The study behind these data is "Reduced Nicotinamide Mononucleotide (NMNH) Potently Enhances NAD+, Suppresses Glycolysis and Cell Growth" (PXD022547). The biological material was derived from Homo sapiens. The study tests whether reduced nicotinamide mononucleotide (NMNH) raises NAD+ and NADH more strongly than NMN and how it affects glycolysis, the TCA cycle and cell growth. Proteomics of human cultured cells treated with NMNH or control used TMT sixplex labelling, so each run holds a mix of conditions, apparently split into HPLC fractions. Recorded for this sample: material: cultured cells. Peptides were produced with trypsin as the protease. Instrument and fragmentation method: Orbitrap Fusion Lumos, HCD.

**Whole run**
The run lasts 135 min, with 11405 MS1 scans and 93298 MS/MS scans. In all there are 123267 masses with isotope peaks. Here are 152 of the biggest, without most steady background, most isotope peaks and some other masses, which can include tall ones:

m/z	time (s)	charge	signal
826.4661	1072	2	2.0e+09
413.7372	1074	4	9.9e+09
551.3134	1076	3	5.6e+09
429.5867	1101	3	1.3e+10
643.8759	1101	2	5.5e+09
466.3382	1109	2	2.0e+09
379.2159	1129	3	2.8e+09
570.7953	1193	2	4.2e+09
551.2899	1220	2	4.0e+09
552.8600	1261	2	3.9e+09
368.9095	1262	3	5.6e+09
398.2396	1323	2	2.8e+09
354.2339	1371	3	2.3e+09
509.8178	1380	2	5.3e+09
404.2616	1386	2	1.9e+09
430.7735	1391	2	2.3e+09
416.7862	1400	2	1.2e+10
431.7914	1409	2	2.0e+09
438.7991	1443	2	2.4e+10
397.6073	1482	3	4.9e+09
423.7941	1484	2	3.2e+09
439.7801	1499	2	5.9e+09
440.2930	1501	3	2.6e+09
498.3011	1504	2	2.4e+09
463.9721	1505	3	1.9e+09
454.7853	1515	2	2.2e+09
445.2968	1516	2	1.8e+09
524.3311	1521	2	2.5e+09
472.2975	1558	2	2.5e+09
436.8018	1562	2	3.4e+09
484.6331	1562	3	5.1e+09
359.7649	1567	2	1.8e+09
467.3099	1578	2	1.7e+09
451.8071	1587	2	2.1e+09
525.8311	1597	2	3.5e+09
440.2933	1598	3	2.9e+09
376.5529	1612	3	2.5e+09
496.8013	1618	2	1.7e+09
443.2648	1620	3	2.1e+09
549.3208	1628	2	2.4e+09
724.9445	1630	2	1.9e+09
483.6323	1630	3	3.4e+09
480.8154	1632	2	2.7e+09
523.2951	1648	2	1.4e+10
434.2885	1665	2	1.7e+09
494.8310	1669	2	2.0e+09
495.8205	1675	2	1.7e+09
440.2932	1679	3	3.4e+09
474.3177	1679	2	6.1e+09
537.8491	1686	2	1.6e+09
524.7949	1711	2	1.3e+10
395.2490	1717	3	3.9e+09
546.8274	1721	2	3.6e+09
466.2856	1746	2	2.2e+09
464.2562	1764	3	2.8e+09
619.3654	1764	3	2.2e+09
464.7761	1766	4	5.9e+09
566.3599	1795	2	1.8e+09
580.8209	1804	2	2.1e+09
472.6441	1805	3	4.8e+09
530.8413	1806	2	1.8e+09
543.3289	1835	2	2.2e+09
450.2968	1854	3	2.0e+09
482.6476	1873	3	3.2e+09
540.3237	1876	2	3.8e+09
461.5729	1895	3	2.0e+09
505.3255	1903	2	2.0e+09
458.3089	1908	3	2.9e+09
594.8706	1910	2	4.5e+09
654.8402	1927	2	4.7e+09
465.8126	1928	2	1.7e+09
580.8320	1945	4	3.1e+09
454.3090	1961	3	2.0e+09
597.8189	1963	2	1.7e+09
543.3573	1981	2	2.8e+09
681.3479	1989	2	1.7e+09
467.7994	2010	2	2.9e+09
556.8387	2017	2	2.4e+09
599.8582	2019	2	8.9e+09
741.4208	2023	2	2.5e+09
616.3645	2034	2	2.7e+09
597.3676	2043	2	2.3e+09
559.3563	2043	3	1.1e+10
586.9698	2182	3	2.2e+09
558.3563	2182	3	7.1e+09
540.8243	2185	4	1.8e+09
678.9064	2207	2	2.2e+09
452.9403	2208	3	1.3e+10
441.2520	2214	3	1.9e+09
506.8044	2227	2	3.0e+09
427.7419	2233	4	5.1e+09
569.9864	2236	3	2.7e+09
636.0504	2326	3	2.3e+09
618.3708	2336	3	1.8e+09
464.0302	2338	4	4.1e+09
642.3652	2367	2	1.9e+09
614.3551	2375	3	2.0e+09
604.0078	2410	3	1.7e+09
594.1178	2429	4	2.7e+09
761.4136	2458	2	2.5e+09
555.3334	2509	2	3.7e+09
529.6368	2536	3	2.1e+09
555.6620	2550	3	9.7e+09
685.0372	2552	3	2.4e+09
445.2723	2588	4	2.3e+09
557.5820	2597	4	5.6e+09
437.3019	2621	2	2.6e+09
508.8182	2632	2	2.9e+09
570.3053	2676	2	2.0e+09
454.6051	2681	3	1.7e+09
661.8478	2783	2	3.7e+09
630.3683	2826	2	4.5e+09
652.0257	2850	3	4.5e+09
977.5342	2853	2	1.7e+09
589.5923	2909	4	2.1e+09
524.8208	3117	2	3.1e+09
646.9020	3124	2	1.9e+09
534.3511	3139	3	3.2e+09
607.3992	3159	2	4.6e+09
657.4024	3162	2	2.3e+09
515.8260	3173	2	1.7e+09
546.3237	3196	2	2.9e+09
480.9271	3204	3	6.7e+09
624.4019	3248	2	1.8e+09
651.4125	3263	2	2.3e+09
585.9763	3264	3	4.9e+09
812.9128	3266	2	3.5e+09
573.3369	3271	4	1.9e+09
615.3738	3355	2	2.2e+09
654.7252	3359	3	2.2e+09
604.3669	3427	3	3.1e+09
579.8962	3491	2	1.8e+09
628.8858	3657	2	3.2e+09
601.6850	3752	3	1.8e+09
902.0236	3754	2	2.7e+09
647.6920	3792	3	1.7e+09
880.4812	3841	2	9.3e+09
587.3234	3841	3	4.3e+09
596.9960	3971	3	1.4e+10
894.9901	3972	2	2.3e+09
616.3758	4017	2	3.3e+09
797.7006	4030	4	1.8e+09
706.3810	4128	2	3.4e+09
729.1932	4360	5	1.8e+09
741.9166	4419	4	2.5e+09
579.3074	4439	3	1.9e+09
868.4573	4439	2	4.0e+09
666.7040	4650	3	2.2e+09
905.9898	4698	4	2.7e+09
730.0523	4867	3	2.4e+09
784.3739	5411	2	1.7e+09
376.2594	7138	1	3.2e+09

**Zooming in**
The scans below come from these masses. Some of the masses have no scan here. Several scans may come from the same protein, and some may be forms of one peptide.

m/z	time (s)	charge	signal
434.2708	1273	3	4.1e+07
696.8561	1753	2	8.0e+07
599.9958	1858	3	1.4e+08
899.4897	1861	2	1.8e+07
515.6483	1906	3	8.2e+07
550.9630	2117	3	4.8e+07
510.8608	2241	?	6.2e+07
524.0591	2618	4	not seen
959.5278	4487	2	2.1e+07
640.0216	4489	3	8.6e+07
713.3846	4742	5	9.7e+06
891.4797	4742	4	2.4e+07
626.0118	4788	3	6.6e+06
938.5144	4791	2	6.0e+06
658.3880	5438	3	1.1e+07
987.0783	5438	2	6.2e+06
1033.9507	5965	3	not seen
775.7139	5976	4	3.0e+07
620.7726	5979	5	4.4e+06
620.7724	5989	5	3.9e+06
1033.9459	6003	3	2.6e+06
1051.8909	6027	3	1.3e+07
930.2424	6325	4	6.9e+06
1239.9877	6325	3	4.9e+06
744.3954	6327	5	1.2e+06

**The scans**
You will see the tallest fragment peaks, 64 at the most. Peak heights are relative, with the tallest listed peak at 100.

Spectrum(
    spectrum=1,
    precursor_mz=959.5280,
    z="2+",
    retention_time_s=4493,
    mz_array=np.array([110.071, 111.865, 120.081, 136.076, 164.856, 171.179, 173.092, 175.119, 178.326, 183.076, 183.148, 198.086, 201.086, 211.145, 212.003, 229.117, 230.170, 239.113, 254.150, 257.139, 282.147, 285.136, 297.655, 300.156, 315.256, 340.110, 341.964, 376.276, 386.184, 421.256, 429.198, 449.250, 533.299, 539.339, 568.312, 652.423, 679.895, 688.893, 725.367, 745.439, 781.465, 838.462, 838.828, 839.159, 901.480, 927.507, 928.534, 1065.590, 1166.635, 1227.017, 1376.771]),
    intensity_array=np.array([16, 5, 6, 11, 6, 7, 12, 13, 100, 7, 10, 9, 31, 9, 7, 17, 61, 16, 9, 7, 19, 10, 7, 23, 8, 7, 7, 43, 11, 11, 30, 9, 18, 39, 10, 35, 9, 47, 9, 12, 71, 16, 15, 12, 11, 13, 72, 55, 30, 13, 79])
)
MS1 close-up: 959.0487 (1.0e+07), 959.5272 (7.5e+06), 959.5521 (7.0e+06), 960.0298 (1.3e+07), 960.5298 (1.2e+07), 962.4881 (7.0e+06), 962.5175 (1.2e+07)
Peaks accounted for:
110.07: imm. H
120.08: imm. F
136.08: imm. Y
173.09: a2
183.08: b2-H2O
183.15: int(LP-CO)
201.09: b2
211.15: int(LP)
229.12: int(VE)
230.17: cleaved tag
239.11: int(TH)
257.14: int(HF-CO)
282.15: b3-H2O
285.14: int(HF)
300.16: b3
376.28: y1
386.18: int(THF)
429.20: b4
449.25: int(PLTH)
539.34: y2
652.42: y3
688.89: y9 2+
725.37: int(PLTHFE)
745.44: y10 2+
781.47: y4
928.53: y5
1065.59: y6
1166.64: y7
1376.77: y9
Potential peptides:
1. EAVELPLTHFELYK(+229.16) (99%)

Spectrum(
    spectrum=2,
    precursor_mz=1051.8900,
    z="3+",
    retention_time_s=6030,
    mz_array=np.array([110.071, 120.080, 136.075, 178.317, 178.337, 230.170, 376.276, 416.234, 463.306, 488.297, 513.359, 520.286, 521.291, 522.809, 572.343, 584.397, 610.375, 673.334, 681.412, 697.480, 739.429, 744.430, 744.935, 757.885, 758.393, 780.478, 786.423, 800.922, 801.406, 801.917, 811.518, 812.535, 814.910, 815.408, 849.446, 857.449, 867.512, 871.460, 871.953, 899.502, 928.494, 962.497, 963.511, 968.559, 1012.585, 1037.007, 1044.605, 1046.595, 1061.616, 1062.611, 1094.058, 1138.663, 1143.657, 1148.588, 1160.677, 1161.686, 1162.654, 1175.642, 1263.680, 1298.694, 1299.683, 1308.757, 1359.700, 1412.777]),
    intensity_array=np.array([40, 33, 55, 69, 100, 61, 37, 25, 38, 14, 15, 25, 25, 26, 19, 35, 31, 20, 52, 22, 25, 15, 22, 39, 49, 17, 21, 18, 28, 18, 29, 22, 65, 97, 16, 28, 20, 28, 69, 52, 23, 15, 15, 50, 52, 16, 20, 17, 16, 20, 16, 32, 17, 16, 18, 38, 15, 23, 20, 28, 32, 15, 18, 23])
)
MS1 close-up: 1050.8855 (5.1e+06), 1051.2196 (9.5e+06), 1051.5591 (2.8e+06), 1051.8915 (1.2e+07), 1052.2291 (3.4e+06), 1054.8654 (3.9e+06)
Peaks accounted for:
110.07: imm. H
120.08: imm. F
136.08: imm. Y
230.17: cleaved tag
376.28: y1
416.23: b2
463.31: y2
610.38: y3
673.33: b4
681.41: y4
757.89: b11 2+
758.39: b11 2+ isotope
780.48: y5
786.42: b5
815.41: b12 2+
867.51: y6
899.50: b6
968.56: y7
1012.59: b7
1037.01: b16 2+
1138.66: y9
1175.64: b8
1298.69: y10
Potential peptides:
1. (+229.16)-ADQELLLYSHDN(+0.98)IIC(+57.02)GITSVAFSK(+229.16) (85%)
2. anything else (15%)

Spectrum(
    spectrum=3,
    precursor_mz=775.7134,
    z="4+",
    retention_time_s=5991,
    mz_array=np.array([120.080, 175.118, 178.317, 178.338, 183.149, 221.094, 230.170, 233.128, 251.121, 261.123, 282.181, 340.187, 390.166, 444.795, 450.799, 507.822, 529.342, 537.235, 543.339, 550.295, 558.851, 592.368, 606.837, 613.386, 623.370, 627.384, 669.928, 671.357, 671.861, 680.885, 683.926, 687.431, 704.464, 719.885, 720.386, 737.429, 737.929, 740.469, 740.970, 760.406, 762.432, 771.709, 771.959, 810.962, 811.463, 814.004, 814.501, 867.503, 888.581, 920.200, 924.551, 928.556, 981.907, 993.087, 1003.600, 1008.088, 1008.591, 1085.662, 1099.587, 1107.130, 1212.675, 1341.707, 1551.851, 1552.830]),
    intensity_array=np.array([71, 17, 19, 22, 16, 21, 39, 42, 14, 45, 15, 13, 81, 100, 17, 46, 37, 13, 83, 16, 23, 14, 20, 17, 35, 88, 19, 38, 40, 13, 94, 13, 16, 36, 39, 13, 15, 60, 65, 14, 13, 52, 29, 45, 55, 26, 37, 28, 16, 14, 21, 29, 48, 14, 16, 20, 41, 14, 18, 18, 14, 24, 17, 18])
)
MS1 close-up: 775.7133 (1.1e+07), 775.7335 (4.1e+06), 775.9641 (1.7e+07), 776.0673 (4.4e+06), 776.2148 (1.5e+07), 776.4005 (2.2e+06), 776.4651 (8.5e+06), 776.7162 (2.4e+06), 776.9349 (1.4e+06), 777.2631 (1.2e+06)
Peaks accounted for:
120.08: imm. F
175.12: y1
230.17: cleaved tag
282.18: int(PAI)
444.80: y6 2+
450.80: b4 2+
507.82: b5 2+
543.34: b6 2+
558.85: y8 2+
623.37: y9 2+
627.38: b8 2+
680.89: y10 2+
683.93: b9 2+
687.43: y4-NH3
704.46: y4
737.43: y11 2+
737.93: y11 2+ isotope
740.47: b10 2+
740.97: b10 2+ isotope
810.96: y12 2+
811.46: y12 2+ isotope
814.00: b11 2+
814.50: b11 2+ isotope
867.50: y13 2+
888.58: y6
1003.60: y7
1008.09: y16 2+
1008.59: y16 2+ isotope
1085.66: b6
Potential peptides:
1. (+229.16)-LAK(+229.16)ENAPAIIFIDEIDAIATK(+229.16)R (99%)

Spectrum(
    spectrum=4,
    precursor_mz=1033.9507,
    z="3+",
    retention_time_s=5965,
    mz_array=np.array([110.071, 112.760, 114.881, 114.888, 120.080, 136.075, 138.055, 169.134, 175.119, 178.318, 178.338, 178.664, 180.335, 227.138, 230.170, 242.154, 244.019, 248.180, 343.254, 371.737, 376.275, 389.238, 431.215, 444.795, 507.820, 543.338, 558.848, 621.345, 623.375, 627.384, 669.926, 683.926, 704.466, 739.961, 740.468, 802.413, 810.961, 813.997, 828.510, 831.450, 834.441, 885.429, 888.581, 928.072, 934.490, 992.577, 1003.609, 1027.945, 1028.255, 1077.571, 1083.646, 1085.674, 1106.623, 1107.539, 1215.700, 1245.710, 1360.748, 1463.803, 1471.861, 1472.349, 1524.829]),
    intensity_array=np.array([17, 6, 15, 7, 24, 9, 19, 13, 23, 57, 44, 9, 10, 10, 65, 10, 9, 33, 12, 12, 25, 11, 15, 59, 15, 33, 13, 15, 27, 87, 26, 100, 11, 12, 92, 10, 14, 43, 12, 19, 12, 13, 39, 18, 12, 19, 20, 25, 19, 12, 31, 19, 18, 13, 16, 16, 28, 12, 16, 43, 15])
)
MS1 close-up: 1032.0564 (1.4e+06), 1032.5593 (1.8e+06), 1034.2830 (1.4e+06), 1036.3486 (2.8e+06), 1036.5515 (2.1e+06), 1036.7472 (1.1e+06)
Same neutral mass as scan 3, in a different charge state and at about the same time. Shared peaks include scan 3's y1, y4, y6, y6 2+, y7, y8 2+, y9 2+ and y12 2+.
Peaks accounted for:
120.08: imm. F
175.12: y1
230.17: cleaved tag
343.25: b1
444.80: y6 2+
507.82: b5 2+
543.34: b6 2+
558.85: y8 2+
623.38: y9 2+
627.38: b8 2+
683.93: b9 2+
704.47: y4
740.47: b10 2+
810.96: y12 2+
814.00: b11 2+
888.58: y6
992.58: b14 2+
1003.61: y7
1027.95: parent-H2O 3+
1085.67: b6
1106.62: b16 2+
Potential peptides:
1. (+229.16)-LAK(+229.16)ENAPAIIFIDEIDAIATK(+229.16)R (99%)

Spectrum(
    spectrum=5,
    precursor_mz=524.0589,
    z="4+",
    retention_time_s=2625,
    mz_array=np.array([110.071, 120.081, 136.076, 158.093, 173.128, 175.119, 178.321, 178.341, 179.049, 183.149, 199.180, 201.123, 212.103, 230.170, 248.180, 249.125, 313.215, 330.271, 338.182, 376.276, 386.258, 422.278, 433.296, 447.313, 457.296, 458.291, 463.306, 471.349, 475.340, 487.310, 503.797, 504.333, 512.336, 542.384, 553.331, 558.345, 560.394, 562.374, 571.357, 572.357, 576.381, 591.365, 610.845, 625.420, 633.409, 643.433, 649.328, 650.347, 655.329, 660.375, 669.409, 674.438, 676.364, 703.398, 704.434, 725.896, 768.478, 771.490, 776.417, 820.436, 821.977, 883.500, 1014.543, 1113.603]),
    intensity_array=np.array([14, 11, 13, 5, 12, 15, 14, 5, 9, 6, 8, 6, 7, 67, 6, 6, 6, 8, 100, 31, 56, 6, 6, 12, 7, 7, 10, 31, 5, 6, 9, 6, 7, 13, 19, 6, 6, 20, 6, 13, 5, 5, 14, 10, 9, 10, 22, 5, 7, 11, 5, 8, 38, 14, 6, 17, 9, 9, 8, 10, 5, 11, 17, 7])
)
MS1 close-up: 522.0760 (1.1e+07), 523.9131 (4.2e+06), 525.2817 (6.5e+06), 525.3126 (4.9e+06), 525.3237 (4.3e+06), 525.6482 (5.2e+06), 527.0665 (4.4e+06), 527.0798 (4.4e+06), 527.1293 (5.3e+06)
Peaks accounted for:
136.08: imm. Y
158.09: y1-NH3
175.12: y1
230.17: cleaved tag
313.22: b4-H2O 2+
338.18: y2
471.35: b2
503.80: y6 2+
542.38: b3
553.33: y7 2+
572.36: int(DVK(+229.16))
610.85: y8 2+
625.42: b4-H2O
643.43: b4
649.33: y5
669.41: int(DVK(+229.16)P)
676.36: y9 2+
703.40: int(MDVK(+229.16))
725.90: y10 2+
776.42: y11 2+
Potential peptides:
1. IK(+229.16)ATVMDVK(+229.16)PVDYR (99%)

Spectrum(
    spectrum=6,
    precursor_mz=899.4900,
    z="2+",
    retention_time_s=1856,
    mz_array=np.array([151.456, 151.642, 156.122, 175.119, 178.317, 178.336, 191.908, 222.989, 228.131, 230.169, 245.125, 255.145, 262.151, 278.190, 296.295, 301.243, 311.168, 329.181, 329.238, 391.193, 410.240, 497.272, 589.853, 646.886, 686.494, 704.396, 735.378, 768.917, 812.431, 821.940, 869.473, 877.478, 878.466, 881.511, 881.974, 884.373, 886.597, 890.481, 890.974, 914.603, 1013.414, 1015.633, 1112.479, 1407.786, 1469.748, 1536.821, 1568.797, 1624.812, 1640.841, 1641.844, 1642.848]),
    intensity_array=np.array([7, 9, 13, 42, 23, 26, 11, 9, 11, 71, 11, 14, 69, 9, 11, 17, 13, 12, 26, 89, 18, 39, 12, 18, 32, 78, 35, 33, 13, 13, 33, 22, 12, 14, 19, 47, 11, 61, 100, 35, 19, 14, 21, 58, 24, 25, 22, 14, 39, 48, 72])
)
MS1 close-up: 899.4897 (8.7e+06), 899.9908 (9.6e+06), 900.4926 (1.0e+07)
Peaks accounted for:
175.12: y1
230.17: cleaved tag
245.13: y2-NH3
262.15: y2
301.24: a1
329.24: b1
391.19: y3
646.89: b7 2+
686.49: b2
704.40: b8 2+
735.38: y10 2+
768.92: b9 2+
812.43: b10 2+
884.37: y7
890.48: parent-H2O 2+
890.97: parent-NH3 2+
914.60: b4
1013.41: y8
1112.48: y9
1407.79: b8
1469.75: y10
1536.82: b9
Potential peptides:
1. (+229.16)-VK(+229.16)VETYNDESR (99%)

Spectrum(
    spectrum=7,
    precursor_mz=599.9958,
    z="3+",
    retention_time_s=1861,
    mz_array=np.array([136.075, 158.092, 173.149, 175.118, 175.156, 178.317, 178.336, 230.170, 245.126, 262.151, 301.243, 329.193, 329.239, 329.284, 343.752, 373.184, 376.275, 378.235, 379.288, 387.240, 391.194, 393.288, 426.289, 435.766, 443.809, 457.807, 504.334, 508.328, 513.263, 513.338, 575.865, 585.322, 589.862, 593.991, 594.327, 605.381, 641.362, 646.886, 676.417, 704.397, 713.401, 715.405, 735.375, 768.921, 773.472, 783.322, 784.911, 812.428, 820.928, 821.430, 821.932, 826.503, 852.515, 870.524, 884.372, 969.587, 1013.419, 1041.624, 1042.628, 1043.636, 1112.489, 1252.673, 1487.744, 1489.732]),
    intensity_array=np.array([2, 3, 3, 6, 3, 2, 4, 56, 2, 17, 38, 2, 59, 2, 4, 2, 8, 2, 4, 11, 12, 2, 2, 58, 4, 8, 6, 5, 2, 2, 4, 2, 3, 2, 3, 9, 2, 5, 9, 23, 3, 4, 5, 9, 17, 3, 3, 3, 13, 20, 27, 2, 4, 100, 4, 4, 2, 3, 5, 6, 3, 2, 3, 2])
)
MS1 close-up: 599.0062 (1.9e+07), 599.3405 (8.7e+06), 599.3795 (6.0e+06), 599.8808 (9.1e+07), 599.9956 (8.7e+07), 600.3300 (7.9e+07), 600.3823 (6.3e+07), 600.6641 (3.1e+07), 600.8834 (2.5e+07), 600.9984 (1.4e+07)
Same neutral mass as scan 6, in a different charge state and at about the same time. The peaks in common include that scan's b10 2+, y1, y2, y3, y7, y8, y9 and y10 2+.
Peaks accounted for:
136.08: imm. Y
158.09: y1-NH3
175.12: y1
230.17: cleaved tag
245.13: y2-NH3
262.15: y2
301.24: a1
329.24: b1
343.75: b2 2+
373.18: y3-H2O
391.19: y3
393.29: b3 2+
457.81: b4 2+
508.33: b5 2+
589.86: b6 2+
593.99: parent-H2O 3+
594.33: parent-NH3 3+
646.89: b7 2+
704.40: b8 2+
735.38: y10 2+
768.92: b9 2+
783.32: y6
812.43: b10 2+
884.37: y7
1013.42: y8
1112.49: y9
Potential peptides:
1. (+229.16)-VK(+229.16)VETYNDESR (99%)
Probable second peptide in the scan: (+229.16)-VPPATQK(+229.16), charge 2, m/z 599.88; its peaks: y1 376.28, b2 426.29, y2 504.33, y3 605.38, y4 676.42, y5 773.47, y6 870.52

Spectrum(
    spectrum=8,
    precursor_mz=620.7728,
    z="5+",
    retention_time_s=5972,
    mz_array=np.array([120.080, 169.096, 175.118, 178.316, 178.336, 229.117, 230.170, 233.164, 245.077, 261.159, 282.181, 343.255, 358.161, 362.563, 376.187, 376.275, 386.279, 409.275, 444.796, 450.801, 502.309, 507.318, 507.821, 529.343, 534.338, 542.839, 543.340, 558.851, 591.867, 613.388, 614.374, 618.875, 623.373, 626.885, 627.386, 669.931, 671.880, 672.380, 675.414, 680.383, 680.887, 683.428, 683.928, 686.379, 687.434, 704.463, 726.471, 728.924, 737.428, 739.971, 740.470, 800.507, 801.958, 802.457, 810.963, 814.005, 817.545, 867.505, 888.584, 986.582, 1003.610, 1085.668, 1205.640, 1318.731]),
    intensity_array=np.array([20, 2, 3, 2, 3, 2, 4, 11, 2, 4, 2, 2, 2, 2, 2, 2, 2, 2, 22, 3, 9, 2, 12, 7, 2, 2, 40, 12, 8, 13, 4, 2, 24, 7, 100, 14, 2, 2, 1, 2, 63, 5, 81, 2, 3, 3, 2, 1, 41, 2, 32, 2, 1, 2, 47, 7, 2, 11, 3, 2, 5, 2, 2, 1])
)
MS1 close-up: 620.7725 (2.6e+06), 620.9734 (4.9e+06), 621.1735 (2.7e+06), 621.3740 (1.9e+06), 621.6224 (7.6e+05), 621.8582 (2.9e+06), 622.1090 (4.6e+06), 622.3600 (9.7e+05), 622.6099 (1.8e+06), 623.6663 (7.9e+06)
Same neutral mass as scan 4, at another charge and at about the same time. Shared peaks include scan 4's y1, y4, y6, y6 2+, y7, y8 2+, y9 2+ and y12 2+.
Peaks accounted for:
120.08: imm. F
169.10: int(AP)
175.12: y1
229.12: int(ID)
230.17: cleaved tag
233.16: int(IF-CO)
245.08: int(DE)
261.16: int(IF)
282.18: int(PAI)
343.26: b1
358.16: int(IDE)
376.19: int(FID)
386.28: b3 2+
409.28: y5 2+
444.80: y6 2+
450.80: b4 2+
502.31: y7 2+
507.82: b5 2+
534.34: b6-H2O 2+
543.34: b6 2+
558.85: y8 2+
591.87: b7 2+
618.88: b8-NH3 2+
623.37: y9 2+
627.39: b8 2+
671.88: y10-H2O 2+
672.38: y10-NH3 2+
675.41: b9-NH3 2+
680.89: y10 2+
683.93: b9 2+
687.43: y4-NH3
704.46: y4
737.43: y11 2+
740.47: b10 2+
801.96: y12-H2O 2+
802.46: y12-NH3 2+
810.96: y12 2+
814.01: b11 2+
817.55: y5
867.51: y13 2+
888.58: y6
986.58: y7-NH3
1003.61: y7
1085.67: b6
Potential peptides:
1. (+229.16)-LAK(+229.16)ENAPAIIFIDEIDAIATK(+229.16)R (99%)

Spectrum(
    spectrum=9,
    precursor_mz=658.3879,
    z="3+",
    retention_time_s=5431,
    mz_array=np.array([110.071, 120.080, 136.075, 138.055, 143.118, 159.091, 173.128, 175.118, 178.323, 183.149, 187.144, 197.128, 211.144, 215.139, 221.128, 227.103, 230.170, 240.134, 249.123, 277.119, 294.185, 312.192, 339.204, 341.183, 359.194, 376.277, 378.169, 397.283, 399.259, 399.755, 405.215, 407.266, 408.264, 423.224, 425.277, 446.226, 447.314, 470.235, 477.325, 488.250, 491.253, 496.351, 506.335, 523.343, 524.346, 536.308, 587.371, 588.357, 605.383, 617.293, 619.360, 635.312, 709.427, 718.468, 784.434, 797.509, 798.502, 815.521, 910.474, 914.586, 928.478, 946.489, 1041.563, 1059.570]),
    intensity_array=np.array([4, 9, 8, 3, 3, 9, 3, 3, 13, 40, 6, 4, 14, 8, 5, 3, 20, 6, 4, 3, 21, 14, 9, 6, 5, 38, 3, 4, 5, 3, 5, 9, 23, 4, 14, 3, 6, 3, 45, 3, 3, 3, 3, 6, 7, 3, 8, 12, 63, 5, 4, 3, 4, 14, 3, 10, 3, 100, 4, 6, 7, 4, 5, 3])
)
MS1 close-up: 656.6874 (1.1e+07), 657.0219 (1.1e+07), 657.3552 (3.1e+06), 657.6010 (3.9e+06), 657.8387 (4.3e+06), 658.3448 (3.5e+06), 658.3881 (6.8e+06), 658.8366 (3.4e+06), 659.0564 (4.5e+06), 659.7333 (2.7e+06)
Peaks accounted for:
120.08: imm. F
183.15: int(PL-CO)
187.14: int(LT-CO)
197.13: int(VP)
211.14: int(PL)
215.14: int(LT)
221.13: int(TF-CO)
227.10: int(EP)
230.17: cleaved tag
240.13: b3-H2O
249.12: int(TF)
277.12: int(FE)
312.19: int(PLT)
339.20: int(PIQ)
341.18: b4-H2O
359.19: b4
376.28: y1
378.17: int(TFE)
399.26: y5-H2O 2+
399.76: y5-NH3 2+
408.26: y5 2+
425.28: int(PLTL)
477.33: y2
488.25: b5-H2O
491.25: int(LTFE)
524.35: int(PLTLV)
587.37: y3-H2O
588.36: y3-NH3
605.38: y3
617.29: b6-H2O
718.47: y4
797.51: y5-H2O
798.50: y5-NH3
815.52: y5
914.59: y6
928.48: b9-H2O
946.49: b9
1041.56: b10-H2O
1059.57: b10
Potential peptides:
1. GSLTFEPLTLVPIQTK(+229.16) (99%)

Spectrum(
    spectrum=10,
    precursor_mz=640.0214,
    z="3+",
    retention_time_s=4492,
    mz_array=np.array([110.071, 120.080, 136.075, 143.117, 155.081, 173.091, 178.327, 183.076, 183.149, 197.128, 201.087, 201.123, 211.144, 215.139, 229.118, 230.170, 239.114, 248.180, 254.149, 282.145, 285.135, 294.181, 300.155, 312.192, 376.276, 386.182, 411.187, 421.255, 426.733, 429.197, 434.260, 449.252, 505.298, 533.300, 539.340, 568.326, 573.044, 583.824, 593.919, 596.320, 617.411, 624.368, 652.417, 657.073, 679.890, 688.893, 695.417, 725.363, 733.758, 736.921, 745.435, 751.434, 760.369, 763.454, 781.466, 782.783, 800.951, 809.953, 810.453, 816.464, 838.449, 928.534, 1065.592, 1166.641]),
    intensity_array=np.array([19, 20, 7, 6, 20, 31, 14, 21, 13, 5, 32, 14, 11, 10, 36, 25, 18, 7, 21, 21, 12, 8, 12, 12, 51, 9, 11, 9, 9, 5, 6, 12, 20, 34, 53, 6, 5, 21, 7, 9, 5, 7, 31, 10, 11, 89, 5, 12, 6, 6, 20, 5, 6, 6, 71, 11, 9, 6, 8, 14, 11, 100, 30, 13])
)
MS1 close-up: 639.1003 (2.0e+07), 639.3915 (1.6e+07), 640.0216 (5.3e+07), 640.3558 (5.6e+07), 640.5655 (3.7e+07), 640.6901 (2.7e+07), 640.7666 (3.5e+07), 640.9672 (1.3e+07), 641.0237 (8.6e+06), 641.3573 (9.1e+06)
The same neutral mass as scan 1, at another charge and at about the same time. Recurring here: scan 1's y2, y3, y4, y5, y6, y7, y9 2+ and y10 2+.
Peaks accounted for:
110.07: imm. H
120.08: imm. F
136.08: imm. Y
173.09: a2
183.08: b2-H2O
183.15: int(LP-CO)
197.13: int(LT-H2O)
201.09: b2
201.12: int(VE-CO)
211.14: int(LP)
215.14: int(LT)
229.12: int(VE)
230.17: cleaved tag
239.11: int(TH)
282.15: b3-H2O
285.14: int(HF)
294.18: int(PLT-H2O)
300.16: b3
312.19: int(PLT)
376.28: y1
386.18: int(THF)
411.19: b4-H2O
429.20: b4
449.25: int(PLTH)
533.30: y6 2+
539.34: y2
583.82: y7 2+
596.32: int(PLTHF)
652.42: y3
679.89: y9-H2O 2+
688.89: y9 2+
725.36: int(PLTHFE)
736.92: y10-NH3 2+
745.44: y10 2+
763.45: y4-H2O
781.47: y4
800.95: y11-H2O 2+
809.95: y11 2+
810.45: y11 2+ isotope
928.53: y5
1065.59: y6
1166.64: y7
Potential peptides:
1. EAVELPLTHFELYK(+229.16) (99%)

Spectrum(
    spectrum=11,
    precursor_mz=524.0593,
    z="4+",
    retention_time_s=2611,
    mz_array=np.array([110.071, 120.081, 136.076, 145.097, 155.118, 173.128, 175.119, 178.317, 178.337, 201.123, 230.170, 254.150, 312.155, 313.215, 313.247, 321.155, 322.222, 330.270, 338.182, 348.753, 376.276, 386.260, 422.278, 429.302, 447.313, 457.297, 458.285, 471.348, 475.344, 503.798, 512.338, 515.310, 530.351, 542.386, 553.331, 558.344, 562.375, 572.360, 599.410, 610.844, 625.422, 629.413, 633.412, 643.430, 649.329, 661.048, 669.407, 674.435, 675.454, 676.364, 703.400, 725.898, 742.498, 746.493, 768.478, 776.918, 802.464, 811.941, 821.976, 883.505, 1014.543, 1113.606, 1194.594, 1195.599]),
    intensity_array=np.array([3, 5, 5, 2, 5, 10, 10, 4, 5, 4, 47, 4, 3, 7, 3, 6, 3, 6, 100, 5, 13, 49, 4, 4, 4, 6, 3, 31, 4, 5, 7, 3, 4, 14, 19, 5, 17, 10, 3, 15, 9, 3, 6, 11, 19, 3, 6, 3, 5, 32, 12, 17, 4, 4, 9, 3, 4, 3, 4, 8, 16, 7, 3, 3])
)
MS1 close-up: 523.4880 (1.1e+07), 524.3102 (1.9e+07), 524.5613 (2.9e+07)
Same precursor as scan 5 and at about the same time. Shared peaks include scan 5's y1, y2, y5, y6 2+, y7 2+, y8 2+, y9 2+ and y10 2+.
Peaks accounted for:
136.08: imm. Y
173.13: int(TV-CO)
175.12: y1
201.12: int(TV)
230.17: cleaved tag
312.16: int(PVD)
313.22: b4-H2O 2+
321.16: y2-NH3
322.22: b4 2+
338.18: y2
429.30: int(K(+229.16)A)
471.35: b2
503.80: y6 2+
512.34: int(K(+229.16)AT-H2O)
530.35: int(K(+229.16)AT)
542.39: b3
553.33: y7 2+
572.36: int(DVK(+229.16))
610.84: y8 2+
625.42: b4-H2O
629.41: int(K(+229.16)ATV)
643.43: b4
649.33: y5
669.41: int(DVK(+229.16)P)
676.36: y9 2+
703.40: int(MDVK(+229.16))
725.90: y10 2+
742.50: b5
811.94: y12 2+
Potential peptides:
1. IK(+229.16)ATVMDVK(+229.16)PVDYR (99%)

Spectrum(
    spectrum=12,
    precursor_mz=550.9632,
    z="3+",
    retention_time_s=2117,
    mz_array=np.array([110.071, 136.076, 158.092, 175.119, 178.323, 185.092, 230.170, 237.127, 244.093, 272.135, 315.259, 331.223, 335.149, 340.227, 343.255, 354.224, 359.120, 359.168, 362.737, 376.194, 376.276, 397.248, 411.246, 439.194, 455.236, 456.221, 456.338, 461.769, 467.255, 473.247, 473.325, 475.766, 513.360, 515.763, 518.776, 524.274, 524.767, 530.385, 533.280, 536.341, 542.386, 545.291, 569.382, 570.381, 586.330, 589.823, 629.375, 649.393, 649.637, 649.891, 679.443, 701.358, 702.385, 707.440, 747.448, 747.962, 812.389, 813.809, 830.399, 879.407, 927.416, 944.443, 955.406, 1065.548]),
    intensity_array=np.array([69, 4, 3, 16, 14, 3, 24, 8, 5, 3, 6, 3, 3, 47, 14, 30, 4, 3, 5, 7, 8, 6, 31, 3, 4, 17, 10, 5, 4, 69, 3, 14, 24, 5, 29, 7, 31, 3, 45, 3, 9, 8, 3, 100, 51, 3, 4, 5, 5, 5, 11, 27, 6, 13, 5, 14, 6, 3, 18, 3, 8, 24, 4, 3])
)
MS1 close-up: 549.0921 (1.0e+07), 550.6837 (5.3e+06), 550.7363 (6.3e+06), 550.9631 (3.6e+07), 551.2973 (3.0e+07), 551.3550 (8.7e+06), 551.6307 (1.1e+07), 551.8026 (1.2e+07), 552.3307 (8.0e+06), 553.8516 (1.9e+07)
Peaks accounted for:
110.07: imm. H
158.09: y1-NH3
175.12: y1
185.09: int(PS)
230.17: cleaved tag
237.13: y4 2+
244.09: int(NE)
272.14: y2-NH3
315.26: a1
343.26: b1
354.22: b5 2+
359.12: int(NED)
359.17: y3-NH3
376.19: y3
411.25: b6 2+
455.24: y4-H2O
456.22: y4-NH3
456.34: b2
467.26: b7-NH3 2+
473.25: y4
475.77: b7 2+
513.36: b3
524.27: b8-H2O 2+
524.77: b8-NH3 2+
533.28: b8 2+
542.39: a4
545.29: parent-NH3 3+
570.38: b4
586.33: y5
589.82: b9 2+
679.44: a5
701.36: y6
707.44: b5
812.39: y7-H2O
830.40: y7
927.42: y8-NH3
944.44: y8
1065.55: b8
Potential peptides:
1. (+229.16)-LLGGHNEDLPSNR (99%)

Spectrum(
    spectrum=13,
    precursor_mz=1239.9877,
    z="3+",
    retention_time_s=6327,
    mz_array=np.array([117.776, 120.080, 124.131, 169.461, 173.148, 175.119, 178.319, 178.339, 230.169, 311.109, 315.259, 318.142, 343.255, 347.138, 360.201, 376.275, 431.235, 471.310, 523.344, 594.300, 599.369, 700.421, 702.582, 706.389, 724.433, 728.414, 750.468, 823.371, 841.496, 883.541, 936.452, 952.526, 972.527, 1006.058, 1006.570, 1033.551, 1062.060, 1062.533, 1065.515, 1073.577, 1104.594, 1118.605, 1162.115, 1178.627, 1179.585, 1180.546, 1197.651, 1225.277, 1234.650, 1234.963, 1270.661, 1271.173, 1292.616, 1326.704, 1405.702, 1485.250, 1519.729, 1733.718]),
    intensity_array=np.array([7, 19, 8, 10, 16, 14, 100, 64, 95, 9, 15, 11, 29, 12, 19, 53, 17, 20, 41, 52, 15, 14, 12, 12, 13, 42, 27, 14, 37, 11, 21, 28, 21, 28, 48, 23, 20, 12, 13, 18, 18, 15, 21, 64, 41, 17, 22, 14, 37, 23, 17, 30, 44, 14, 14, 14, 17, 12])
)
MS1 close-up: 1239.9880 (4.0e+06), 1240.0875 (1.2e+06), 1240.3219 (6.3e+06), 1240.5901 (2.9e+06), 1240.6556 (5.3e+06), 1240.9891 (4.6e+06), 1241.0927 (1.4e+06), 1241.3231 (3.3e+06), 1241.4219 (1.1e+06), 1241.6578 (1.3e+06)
Peaks accounted for:
120.08: imm. F
230.17: cleaved tag
315.26: a1
343.26: b1
376.28: y1
471.31: b2
523.34: y2
599.37: b3
700.42: a4
728.41: b4
750.47: y4
841.50: b5
952.53: y6
972.53: b6
1006.06: y14 2+
1073.58: b7
1178.63: y8
1270.66: b19 2+
1271.17: b19 2+ isotope
Potential peptides:
1. (+229.16)-LQQELMTLMMSGDK(+229.16)GISAFPESDNLFK(+229.16) (99%)

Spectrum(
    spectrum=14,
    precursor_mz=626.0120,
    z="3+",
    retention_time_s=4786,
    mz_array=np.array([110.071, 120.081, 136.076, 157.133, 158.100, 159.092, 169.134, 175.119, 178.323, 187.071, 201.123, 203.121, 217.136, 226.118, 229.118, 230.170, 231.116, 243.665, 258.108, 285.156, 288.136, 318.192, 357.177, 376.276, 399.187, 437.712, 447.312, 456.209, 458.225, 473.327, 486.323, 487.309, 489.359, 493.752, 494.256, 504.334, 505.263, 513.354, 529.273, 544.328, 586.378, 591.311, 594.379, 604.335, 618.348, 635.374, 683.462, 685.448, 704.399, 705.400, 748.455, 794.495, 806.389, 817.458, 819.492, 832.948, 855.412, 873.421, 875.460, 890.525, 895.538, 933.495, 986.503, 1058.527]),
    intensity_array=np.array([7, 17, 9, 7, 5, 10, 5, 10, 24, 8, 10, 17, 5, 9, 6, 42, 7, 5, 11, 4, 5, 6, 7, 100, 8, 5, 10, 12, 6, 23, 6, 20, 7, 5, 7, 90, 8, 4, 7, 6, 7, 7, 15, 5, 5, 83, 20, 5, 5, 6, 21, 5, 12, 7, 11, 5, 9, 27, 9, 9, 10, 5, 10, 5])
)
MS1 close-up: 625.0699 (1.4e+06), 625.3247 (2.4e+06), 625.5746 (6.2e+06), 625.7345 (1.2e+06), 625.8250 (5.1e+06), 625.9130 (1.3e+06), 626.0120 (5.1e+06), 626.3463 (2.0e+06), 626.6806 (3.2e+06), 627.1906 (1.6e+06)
Peaks accounted for:
187.07: int(EG)
201.12: int(LS)
203.12: a2
230.17: cleaved tag
231.12: b2
258.11: int(EGA)
285.16: int(VGQ)
288.14: b3
318.19: y3 2+
376.28: y1
458.23: int(QLSE)
486.32: y2-H2O
487.31: y2-NH3
504.33: y2
529.27: b5
618.35: y3-NH3
635.37: y3
748.46: y4
819.49: y5
855.41: b9-H2O
873.42: b9
890.53: y6
986.50: b10
Potential peptides:
1. MVGQLSEGAIAAIMQK(+229.16) (99%)

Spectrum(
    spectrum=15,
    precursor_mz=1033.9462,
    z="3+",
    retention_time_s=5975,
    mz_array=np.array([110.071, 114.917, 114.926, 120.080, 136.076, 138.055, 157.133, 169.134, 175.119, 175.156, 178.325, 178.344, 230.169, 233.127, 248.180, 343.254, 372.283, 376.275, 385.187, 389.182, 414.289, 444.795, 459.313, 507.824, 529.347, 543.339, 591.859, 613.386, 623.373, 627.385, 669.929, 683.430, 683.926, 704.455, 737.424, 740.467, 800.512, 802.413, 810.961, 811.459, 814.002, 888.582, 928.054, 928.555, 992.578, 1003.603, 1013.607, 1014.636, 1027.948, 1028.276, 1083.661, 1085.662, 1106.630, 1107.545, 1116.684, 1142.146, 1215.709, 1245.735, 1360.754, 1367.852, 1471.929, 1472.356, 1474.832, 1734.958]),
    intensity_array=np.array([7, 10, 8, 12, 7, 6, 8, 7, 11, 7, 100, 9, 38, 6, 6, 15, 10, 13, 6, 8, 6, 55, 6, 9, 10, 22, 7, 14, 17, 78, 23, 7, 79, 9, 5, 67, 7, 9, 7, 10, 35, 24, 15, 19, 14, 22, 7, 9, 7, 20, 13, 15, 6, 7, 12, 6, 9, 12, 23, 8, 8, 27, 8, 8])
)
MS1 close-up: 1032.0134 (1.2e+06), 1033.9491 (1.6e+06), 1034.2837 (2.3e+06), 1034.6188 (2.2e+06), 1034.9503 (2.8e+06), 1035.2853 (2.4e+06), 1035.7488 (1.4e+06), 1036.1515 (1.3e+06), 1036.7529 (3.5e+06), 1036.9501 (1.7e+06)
The same neutral mass as scan 3, at another charge and at about the same time. Recurring here: scan 3's y1, y4, y6, y6 2+, y7, y9 2+, y11 2+ and y12 2+.
Peaks accounted for:
120.08: imm. F
175.12: y1
230.17: cleaved tag
343.25: b1
414.29: b2
444.80: y6 2+
459.31: int(TK(+229.16))
507.82: b5 2+
543.34: b6 2+
591.86: b7 2+
623.37: y9 2+
627.39: b8 2+
683.93: b9 2+
704.46: y4
737.42: y11 2+
740.47: b10 2+
800.51: y5-NH3
810.96: y12 2+
811.46: y12 2+ isotope
814.00: b11 2+
888.58: y6
928.05: b13 2+
928.56: b13 2+ isotope
992.58: b14 2+
1003.60: y7
1014.64: b5
1027.95: parent-H2O 3+
1028.28: parent-NH3 3+
1085.66: b6
1106.63: b16 2+
1116.68: y8
1142.15: b17 2+
1245.74: y9
1360.75: y10
Potential peptides:
1. (+229.16)-LAK(+229.16)ENAPAIIFIDEIDAIATK(+229.16)R (99%)

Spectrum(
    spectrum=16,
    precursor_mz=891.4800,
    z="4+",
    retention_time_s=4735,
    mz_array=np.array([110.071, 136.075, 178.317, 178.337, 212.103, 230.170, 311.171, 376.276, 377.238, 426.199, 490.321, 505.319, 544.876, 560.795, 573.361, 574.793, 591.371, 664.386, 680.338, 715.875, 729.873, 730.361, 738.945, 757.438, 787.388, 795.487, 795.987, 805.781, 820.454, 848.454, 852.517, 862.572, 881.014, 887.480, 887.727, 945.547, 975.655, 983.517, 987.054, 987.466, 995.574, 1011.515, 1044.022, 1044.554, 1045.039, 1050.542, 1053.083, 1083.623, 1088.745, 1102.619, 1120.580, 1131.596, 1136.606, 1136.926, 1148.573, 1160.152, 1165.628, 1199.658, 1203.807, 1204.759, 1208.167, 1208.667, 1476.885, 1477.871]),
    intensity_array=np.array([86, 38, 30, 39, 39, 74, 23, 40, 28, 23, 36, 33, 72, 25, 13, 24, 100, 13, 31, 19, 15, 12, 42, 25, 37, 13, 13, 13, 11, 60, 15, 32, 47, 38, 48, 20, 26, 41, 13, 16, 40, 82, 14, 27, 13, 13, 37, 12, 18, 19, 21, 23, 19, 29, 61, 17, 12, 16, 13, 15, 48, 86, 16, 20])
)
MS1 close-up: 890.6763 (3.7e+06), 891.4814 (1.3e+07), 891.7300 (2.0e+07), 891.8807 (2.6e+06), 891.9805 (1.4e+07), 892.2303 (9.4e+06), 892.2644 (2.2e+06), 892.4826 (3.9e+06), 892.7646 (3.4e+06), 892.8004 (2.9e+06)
Peaks accounted for:
110.07: imm. H
136.08: imm. Y
212.10: int(PN)
230.17: cleaved tag
311.17: int(PNV)
376.28: y1
377.24: b1
426.20: int(PNVD)
490.32: b2
505.32: y2
544.88: y5 2+
573.36: b3-H2O
574.79: b7 2+
591.37: b3
680.34: b9 2+
729.87: b10 2+
738.95: y8 2+
787.39: b11 2+
795.49: y9 2+
795.99: y9 2+ isotope
805.78: y17 3+
820.45: a5
848.45: b5
852.52: y10 2+
862.57: y3
881.01: y11 2+
975.66: y4
983.52: a6
987.05: y13-NH3 2+
987.47: b15 2+
995.57: y13 2+
1011.52: b6
1044.02: b16 2+
1053.08: y14 2+
1088.75: y5
1102.62: y15 2+
1120.58: a7
1148.57: b7
1199.66: y17-NH3 2+
1208.17: y17 2+
1208.67: y17 2+ isotope
1476.89: y8
Potential peptides:
1. (+229.16)-FLTPC(+57.02)YHPNVDTQGNIC(+57.02)LDILK(+229.16)EK(+229.16) (99%)

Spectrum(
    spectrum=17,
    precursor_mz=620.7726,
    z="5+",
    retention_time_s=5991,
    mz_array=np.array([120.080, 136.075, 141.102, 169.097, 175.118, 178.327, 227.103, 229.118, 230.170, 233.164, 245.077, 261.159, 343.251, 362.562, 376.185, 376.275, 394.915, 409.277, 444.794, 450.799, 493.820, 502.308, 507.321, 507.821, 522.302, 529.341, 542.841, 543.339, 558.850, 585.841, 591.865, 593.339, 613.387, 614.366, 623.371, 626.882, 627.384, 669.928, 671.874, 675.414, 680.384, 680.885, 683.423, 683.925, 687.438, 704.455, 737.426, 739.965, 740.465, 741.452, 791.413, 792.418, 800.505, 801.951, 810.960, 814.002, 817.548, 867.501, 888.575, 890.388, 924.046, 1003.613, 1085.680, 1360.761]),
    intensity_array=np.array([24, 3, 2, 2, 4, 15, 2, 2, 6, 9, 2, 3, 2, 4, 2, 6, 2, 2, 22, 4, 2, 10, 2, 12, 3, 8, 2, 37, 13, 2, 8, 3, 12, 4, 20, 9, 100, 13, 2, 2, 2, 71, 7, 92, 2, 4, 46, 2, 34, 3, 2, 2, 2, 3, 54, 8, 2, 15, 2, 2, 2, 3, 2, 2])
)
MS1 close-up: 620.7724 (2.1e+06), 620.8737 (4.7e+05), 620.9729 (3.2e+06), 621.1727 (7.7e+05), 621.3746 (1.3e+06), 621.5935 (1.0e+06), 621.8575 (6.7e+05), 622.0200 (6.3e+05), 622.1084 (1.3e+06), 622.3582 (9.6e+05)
The same precursor as scan 8 and at about the same time. Recurring here: scan 8's y7, y7 2+, y8 2+, y9 2+, y10 2+, y11 2+, y12 2+ and y13 2+.
Peaks accounted for:
120.08: imm. F
141.10: int(AP-CO)
169.10: int(AP)
175.12: y1
229.12: int(ID)
230.17: cleaved tag
233.16: int(IF-CO)
245.08: int(DE)
261.16: int(IF)
343.25: b1
376.19: int(FID)
409.28: y5 2+
444.79: y6 2+
450.80: b4 2+
502.31: y7 2+
507.82: b5 2+
543.34: b6 2+
558.85: y8 2+
591.87: b7 2+
614.37: y9-H2O 2+
623.37: y9 2+
627.38: b8 2+
671.87: y10-H2O 2+
675.41: b9-NH3 2+
680.89: y10 2+
683.93: b9 2+
687.44: y4-NH3
704.46: y4
737.43: y11 2+
740.47: b10 2+
801.95: y12-H2O 2+
810.96: y12 2+
814.00: b11 2+
817.55: y5
867.50: y13 2+
888.58: y6
924.05: y14 2+
1003.61: y7
1085.68: b6
1360.76: y10
Potential peptides:
1. (+229.16)-LAK(+229.16)ENAPAIIFIDEIDAIATK(+229.16)R (99%)

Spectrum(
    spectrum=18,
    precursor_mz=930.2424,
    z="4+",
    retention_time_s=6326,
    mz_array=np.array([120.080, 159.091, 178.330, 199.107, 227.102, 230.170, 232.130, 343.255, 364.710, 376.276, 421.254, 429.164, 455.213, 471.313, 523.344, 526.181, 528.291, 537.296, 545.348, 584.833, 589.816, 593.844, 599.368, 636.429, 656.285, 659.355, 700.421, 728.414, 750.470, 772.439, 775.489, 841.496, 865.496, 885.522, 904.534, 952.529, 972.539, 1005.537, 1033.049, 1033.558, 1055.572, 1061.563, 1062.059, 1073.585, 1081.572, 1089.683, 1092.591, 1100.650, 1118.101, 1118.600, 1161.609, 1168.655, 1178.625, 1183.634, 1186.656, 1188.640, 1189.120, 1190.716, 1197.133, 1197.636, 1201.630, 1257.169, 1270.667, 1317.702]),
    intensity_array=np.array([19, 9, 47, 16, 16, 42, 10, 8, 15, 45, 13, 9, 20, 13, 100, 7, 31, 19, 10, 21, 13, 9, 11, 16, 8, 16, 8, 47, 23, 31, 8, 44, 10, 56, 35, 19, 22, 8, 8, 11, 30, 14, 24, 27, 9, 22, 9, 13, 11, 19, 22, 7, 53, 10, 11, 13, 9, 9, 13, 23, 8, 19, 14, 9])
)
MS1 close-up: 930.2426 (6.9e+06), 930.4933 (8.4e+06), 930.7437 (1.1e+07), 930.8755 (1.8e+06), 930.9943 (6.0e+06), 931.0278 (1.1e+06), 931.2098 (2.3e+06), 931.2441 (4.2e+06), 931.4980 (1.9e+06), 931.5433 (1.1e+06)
The same neutral mass as scan 13, at another charge and at about the same time. The peaks in common include scan 13's b6, b7, b19 2+, y1, y2, y4, y6 and y8.
Peaks accounted for:
120.08: imm. F
199.11: int(PE-CO)
227.10: int(PE)
230.17: cleaved tag
343.26: b1
376.28: y1
429.16: int(PESD)
471.31: b2
523.34: y2
589.82: y8 2+
599.37: b3
636.43: y3
656.29: int(PESDNL)
700.42: a4
728.41: b4
750.47: y4
841.50: b5
865.50: y5
952.53: y6
972.54: b6
1033.05: b14 2+
1033.56: b14 2+ isotope
1055.57: b7-H2O
1061.56: b15 2+
1062.06: b15 2+ isotope
1073.59: b7
1081.57: y7
1118.10: b16 2+
1118.60: b16 2+ isotope
1161.61: b17 2+
1168.66: b8-H2O
1178.63: y8
1197.13: b18 2+
1197.64: b18 2+ isotope
1270.67: b19 2+
1317.70: b9
Potential peptides:
1. (+229.16)-LQQELMTLMMSGDK(+229.16)GISAFPESDNLFK(+229.16) (99%)

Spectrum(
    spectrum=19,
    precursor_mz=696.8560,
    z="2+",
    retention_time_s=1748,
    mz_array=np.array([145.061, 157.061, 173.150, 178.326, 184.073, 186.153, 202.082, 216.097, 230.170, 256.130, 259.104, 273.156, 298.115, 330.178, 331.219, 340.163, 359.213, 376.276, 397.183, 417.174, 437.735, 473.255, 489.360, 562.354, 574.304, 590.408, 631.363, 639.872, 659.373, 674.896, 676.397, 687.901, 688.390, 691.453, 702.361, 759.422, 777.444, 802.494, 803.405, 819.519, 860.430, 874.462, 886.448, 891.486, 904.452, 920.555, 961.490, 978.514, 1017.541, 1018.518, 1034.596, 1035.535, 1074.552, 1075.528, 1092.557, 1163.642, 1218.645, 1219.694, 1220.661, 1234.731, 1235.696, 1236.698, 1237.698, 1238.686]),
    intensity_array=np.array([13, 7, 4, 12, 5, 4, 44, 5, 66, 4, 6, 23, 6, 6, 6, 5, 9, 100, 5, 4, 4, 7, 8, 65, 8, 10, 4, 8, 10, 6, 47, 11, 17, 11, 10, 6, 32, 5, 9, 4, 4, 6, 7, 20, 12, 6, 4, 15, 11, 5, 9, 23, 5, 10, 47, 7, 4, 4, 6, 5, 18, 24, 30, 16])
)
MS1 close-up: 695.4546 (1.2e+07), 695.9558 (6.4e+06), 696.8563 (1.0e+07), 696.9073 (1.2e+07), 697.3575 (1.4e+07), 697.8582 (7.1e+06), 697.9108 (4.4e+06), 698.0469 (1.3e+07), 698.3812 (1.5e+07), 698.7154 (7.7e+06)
Peaks accounted for:
145.06: b2
184.07: b3-H2O
202.08: b3
216.10: int(NT)
230.17: cleaved tag
259.10: int(GSN)
340.16: b5-H2O
376.28: y1
397.18: b6-H2O
417.17: int(SNTN)
562.35: y2
659.37: y3-NH3
676.40: y3
759.42: y4-H2O
777.44: y4
874.46: y5-NH3
891.49: y5
961.49: y6-NH3
978.51: y6
1017.54: y7-H2O
1018.52: y7-NH3
1035.54: y7
1074.55: y8-H2O
1075.53: y8-NH3
1092.56: y8
Potential peptides:
1. SGGVGGSNTNWK(+229.16) (99%)

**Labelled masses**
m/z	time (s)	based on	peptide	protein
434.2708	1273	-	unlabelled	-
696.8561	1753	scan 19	SGGVGGSNTNWK(+229.16)	RPA1
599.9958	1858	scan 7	(+229.16)-VK(+229.16)VETYNDESR	RPA1
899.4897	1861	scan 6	(+229.16)-VK(+229.16)VETYNDESR	RPA1
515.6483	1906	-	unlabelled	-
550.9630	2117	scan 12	(+229.16)-LLGGHNEDLPSNR	BUD13
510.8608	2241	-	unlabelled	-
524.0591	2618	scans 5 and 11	IK(+229.16)ATVMDVK(+229.16)PVDYR	RPA1
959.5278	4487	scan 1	EAVELPLTHFELYK(+229.16)	PSMC4
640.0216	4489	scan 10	EAVELPLTHFELYK(+229.16)	PSMC4
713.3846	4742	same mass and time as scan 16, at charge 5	(+229.16)-FLTPC(+57.02)YHPNVDTQGNIC(+57.02)LDILK(+229.16)EK(+229.16)	UBE2C
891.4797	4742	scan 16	(+229.16)-FLTPC(+57.02)YHPNVDTQGNIC(+57.02)LDILK(+229.16)EK(+229.16)	UBE2C
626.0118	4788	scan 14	MVGQLSEGAIAAIMQK(+229.16)	RPA1
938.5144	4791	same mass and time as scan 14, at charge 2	MVGQLSEGAIAAIMQK(+229.16)	RPA1
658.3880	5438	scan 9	GSLTFEPLTLVPIQTK(+229.16)	XPNPEP1
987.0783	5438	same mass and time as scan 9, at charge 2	GSLTFEPLTLVPIQTK(+229.16)	XPNPEP1
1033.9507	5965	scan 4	(+229.16)-LAK(+229.16)ENAPAIIFIDEIDAIATK(+229.16)R	PSMC4
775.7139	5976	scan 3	(+229.16)-LAK(+229.16)ENAPAIIFIDEIDAIATK(+229.16)R	PSMC4
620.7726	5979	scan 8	(+229.16)-LAK(+229.16)ENAPAIIFIDEIDAIATK(+229.16)R	PSMC4
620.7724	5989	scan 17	(+229.16)-LAK(+229.16)ENAPAIIFIDEIDAIATK(+229.16)R	PSMC4
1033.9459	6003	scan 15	(+229.16)-LAK(+229.16)ENAPAIIFIDEIDAIATK(+229.16)R	PSMC4
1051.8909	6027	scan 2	(+229.16)-ADQELLLYSHDN(+0.98)IIC(+57.02)GITSVAFSK(+229.16)	GNB4
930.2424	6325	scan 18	(+229.16)-LQQELMTLMMSGDK(+229.16)GISAFPESDNLFK(+229.16)	UBE2C
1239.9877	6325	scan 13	(+229.16)-LQQELMTLMMSGDK(+229.16)GISAFPESDNLFK(+229.16)	UBE2C
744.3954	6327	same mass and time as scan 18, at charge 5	(+229.16)-LQQELMTLMMSGDK(+229.16)GISAFPESDNLFK(+229.16)	UBE2C

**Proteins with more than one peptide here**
- Scans 1, 3, 4, 8, 10, 15 and 17: 2 peptides of 26S proteasome regulatory subunit 6B (PSMC4, P43686). These scans cover residues 179-192 and 253-274 of its 418 residues.
- Scans 5, 6, 7, 11, 14 and 19: 4 peptides of Replication protein A 70 kDa DNA-binding subunit (RPA1, P27694). These scans cover residues 1-16, 432-443 and 576-600 of its 616 residues.
- Scans 13, 16 and 18: 2 peptides of Ubiquitin-conjugating enzyme E2 C (UBE2C, O00762). These scans cover residues 35-61 and 98-121 of its 179 residues.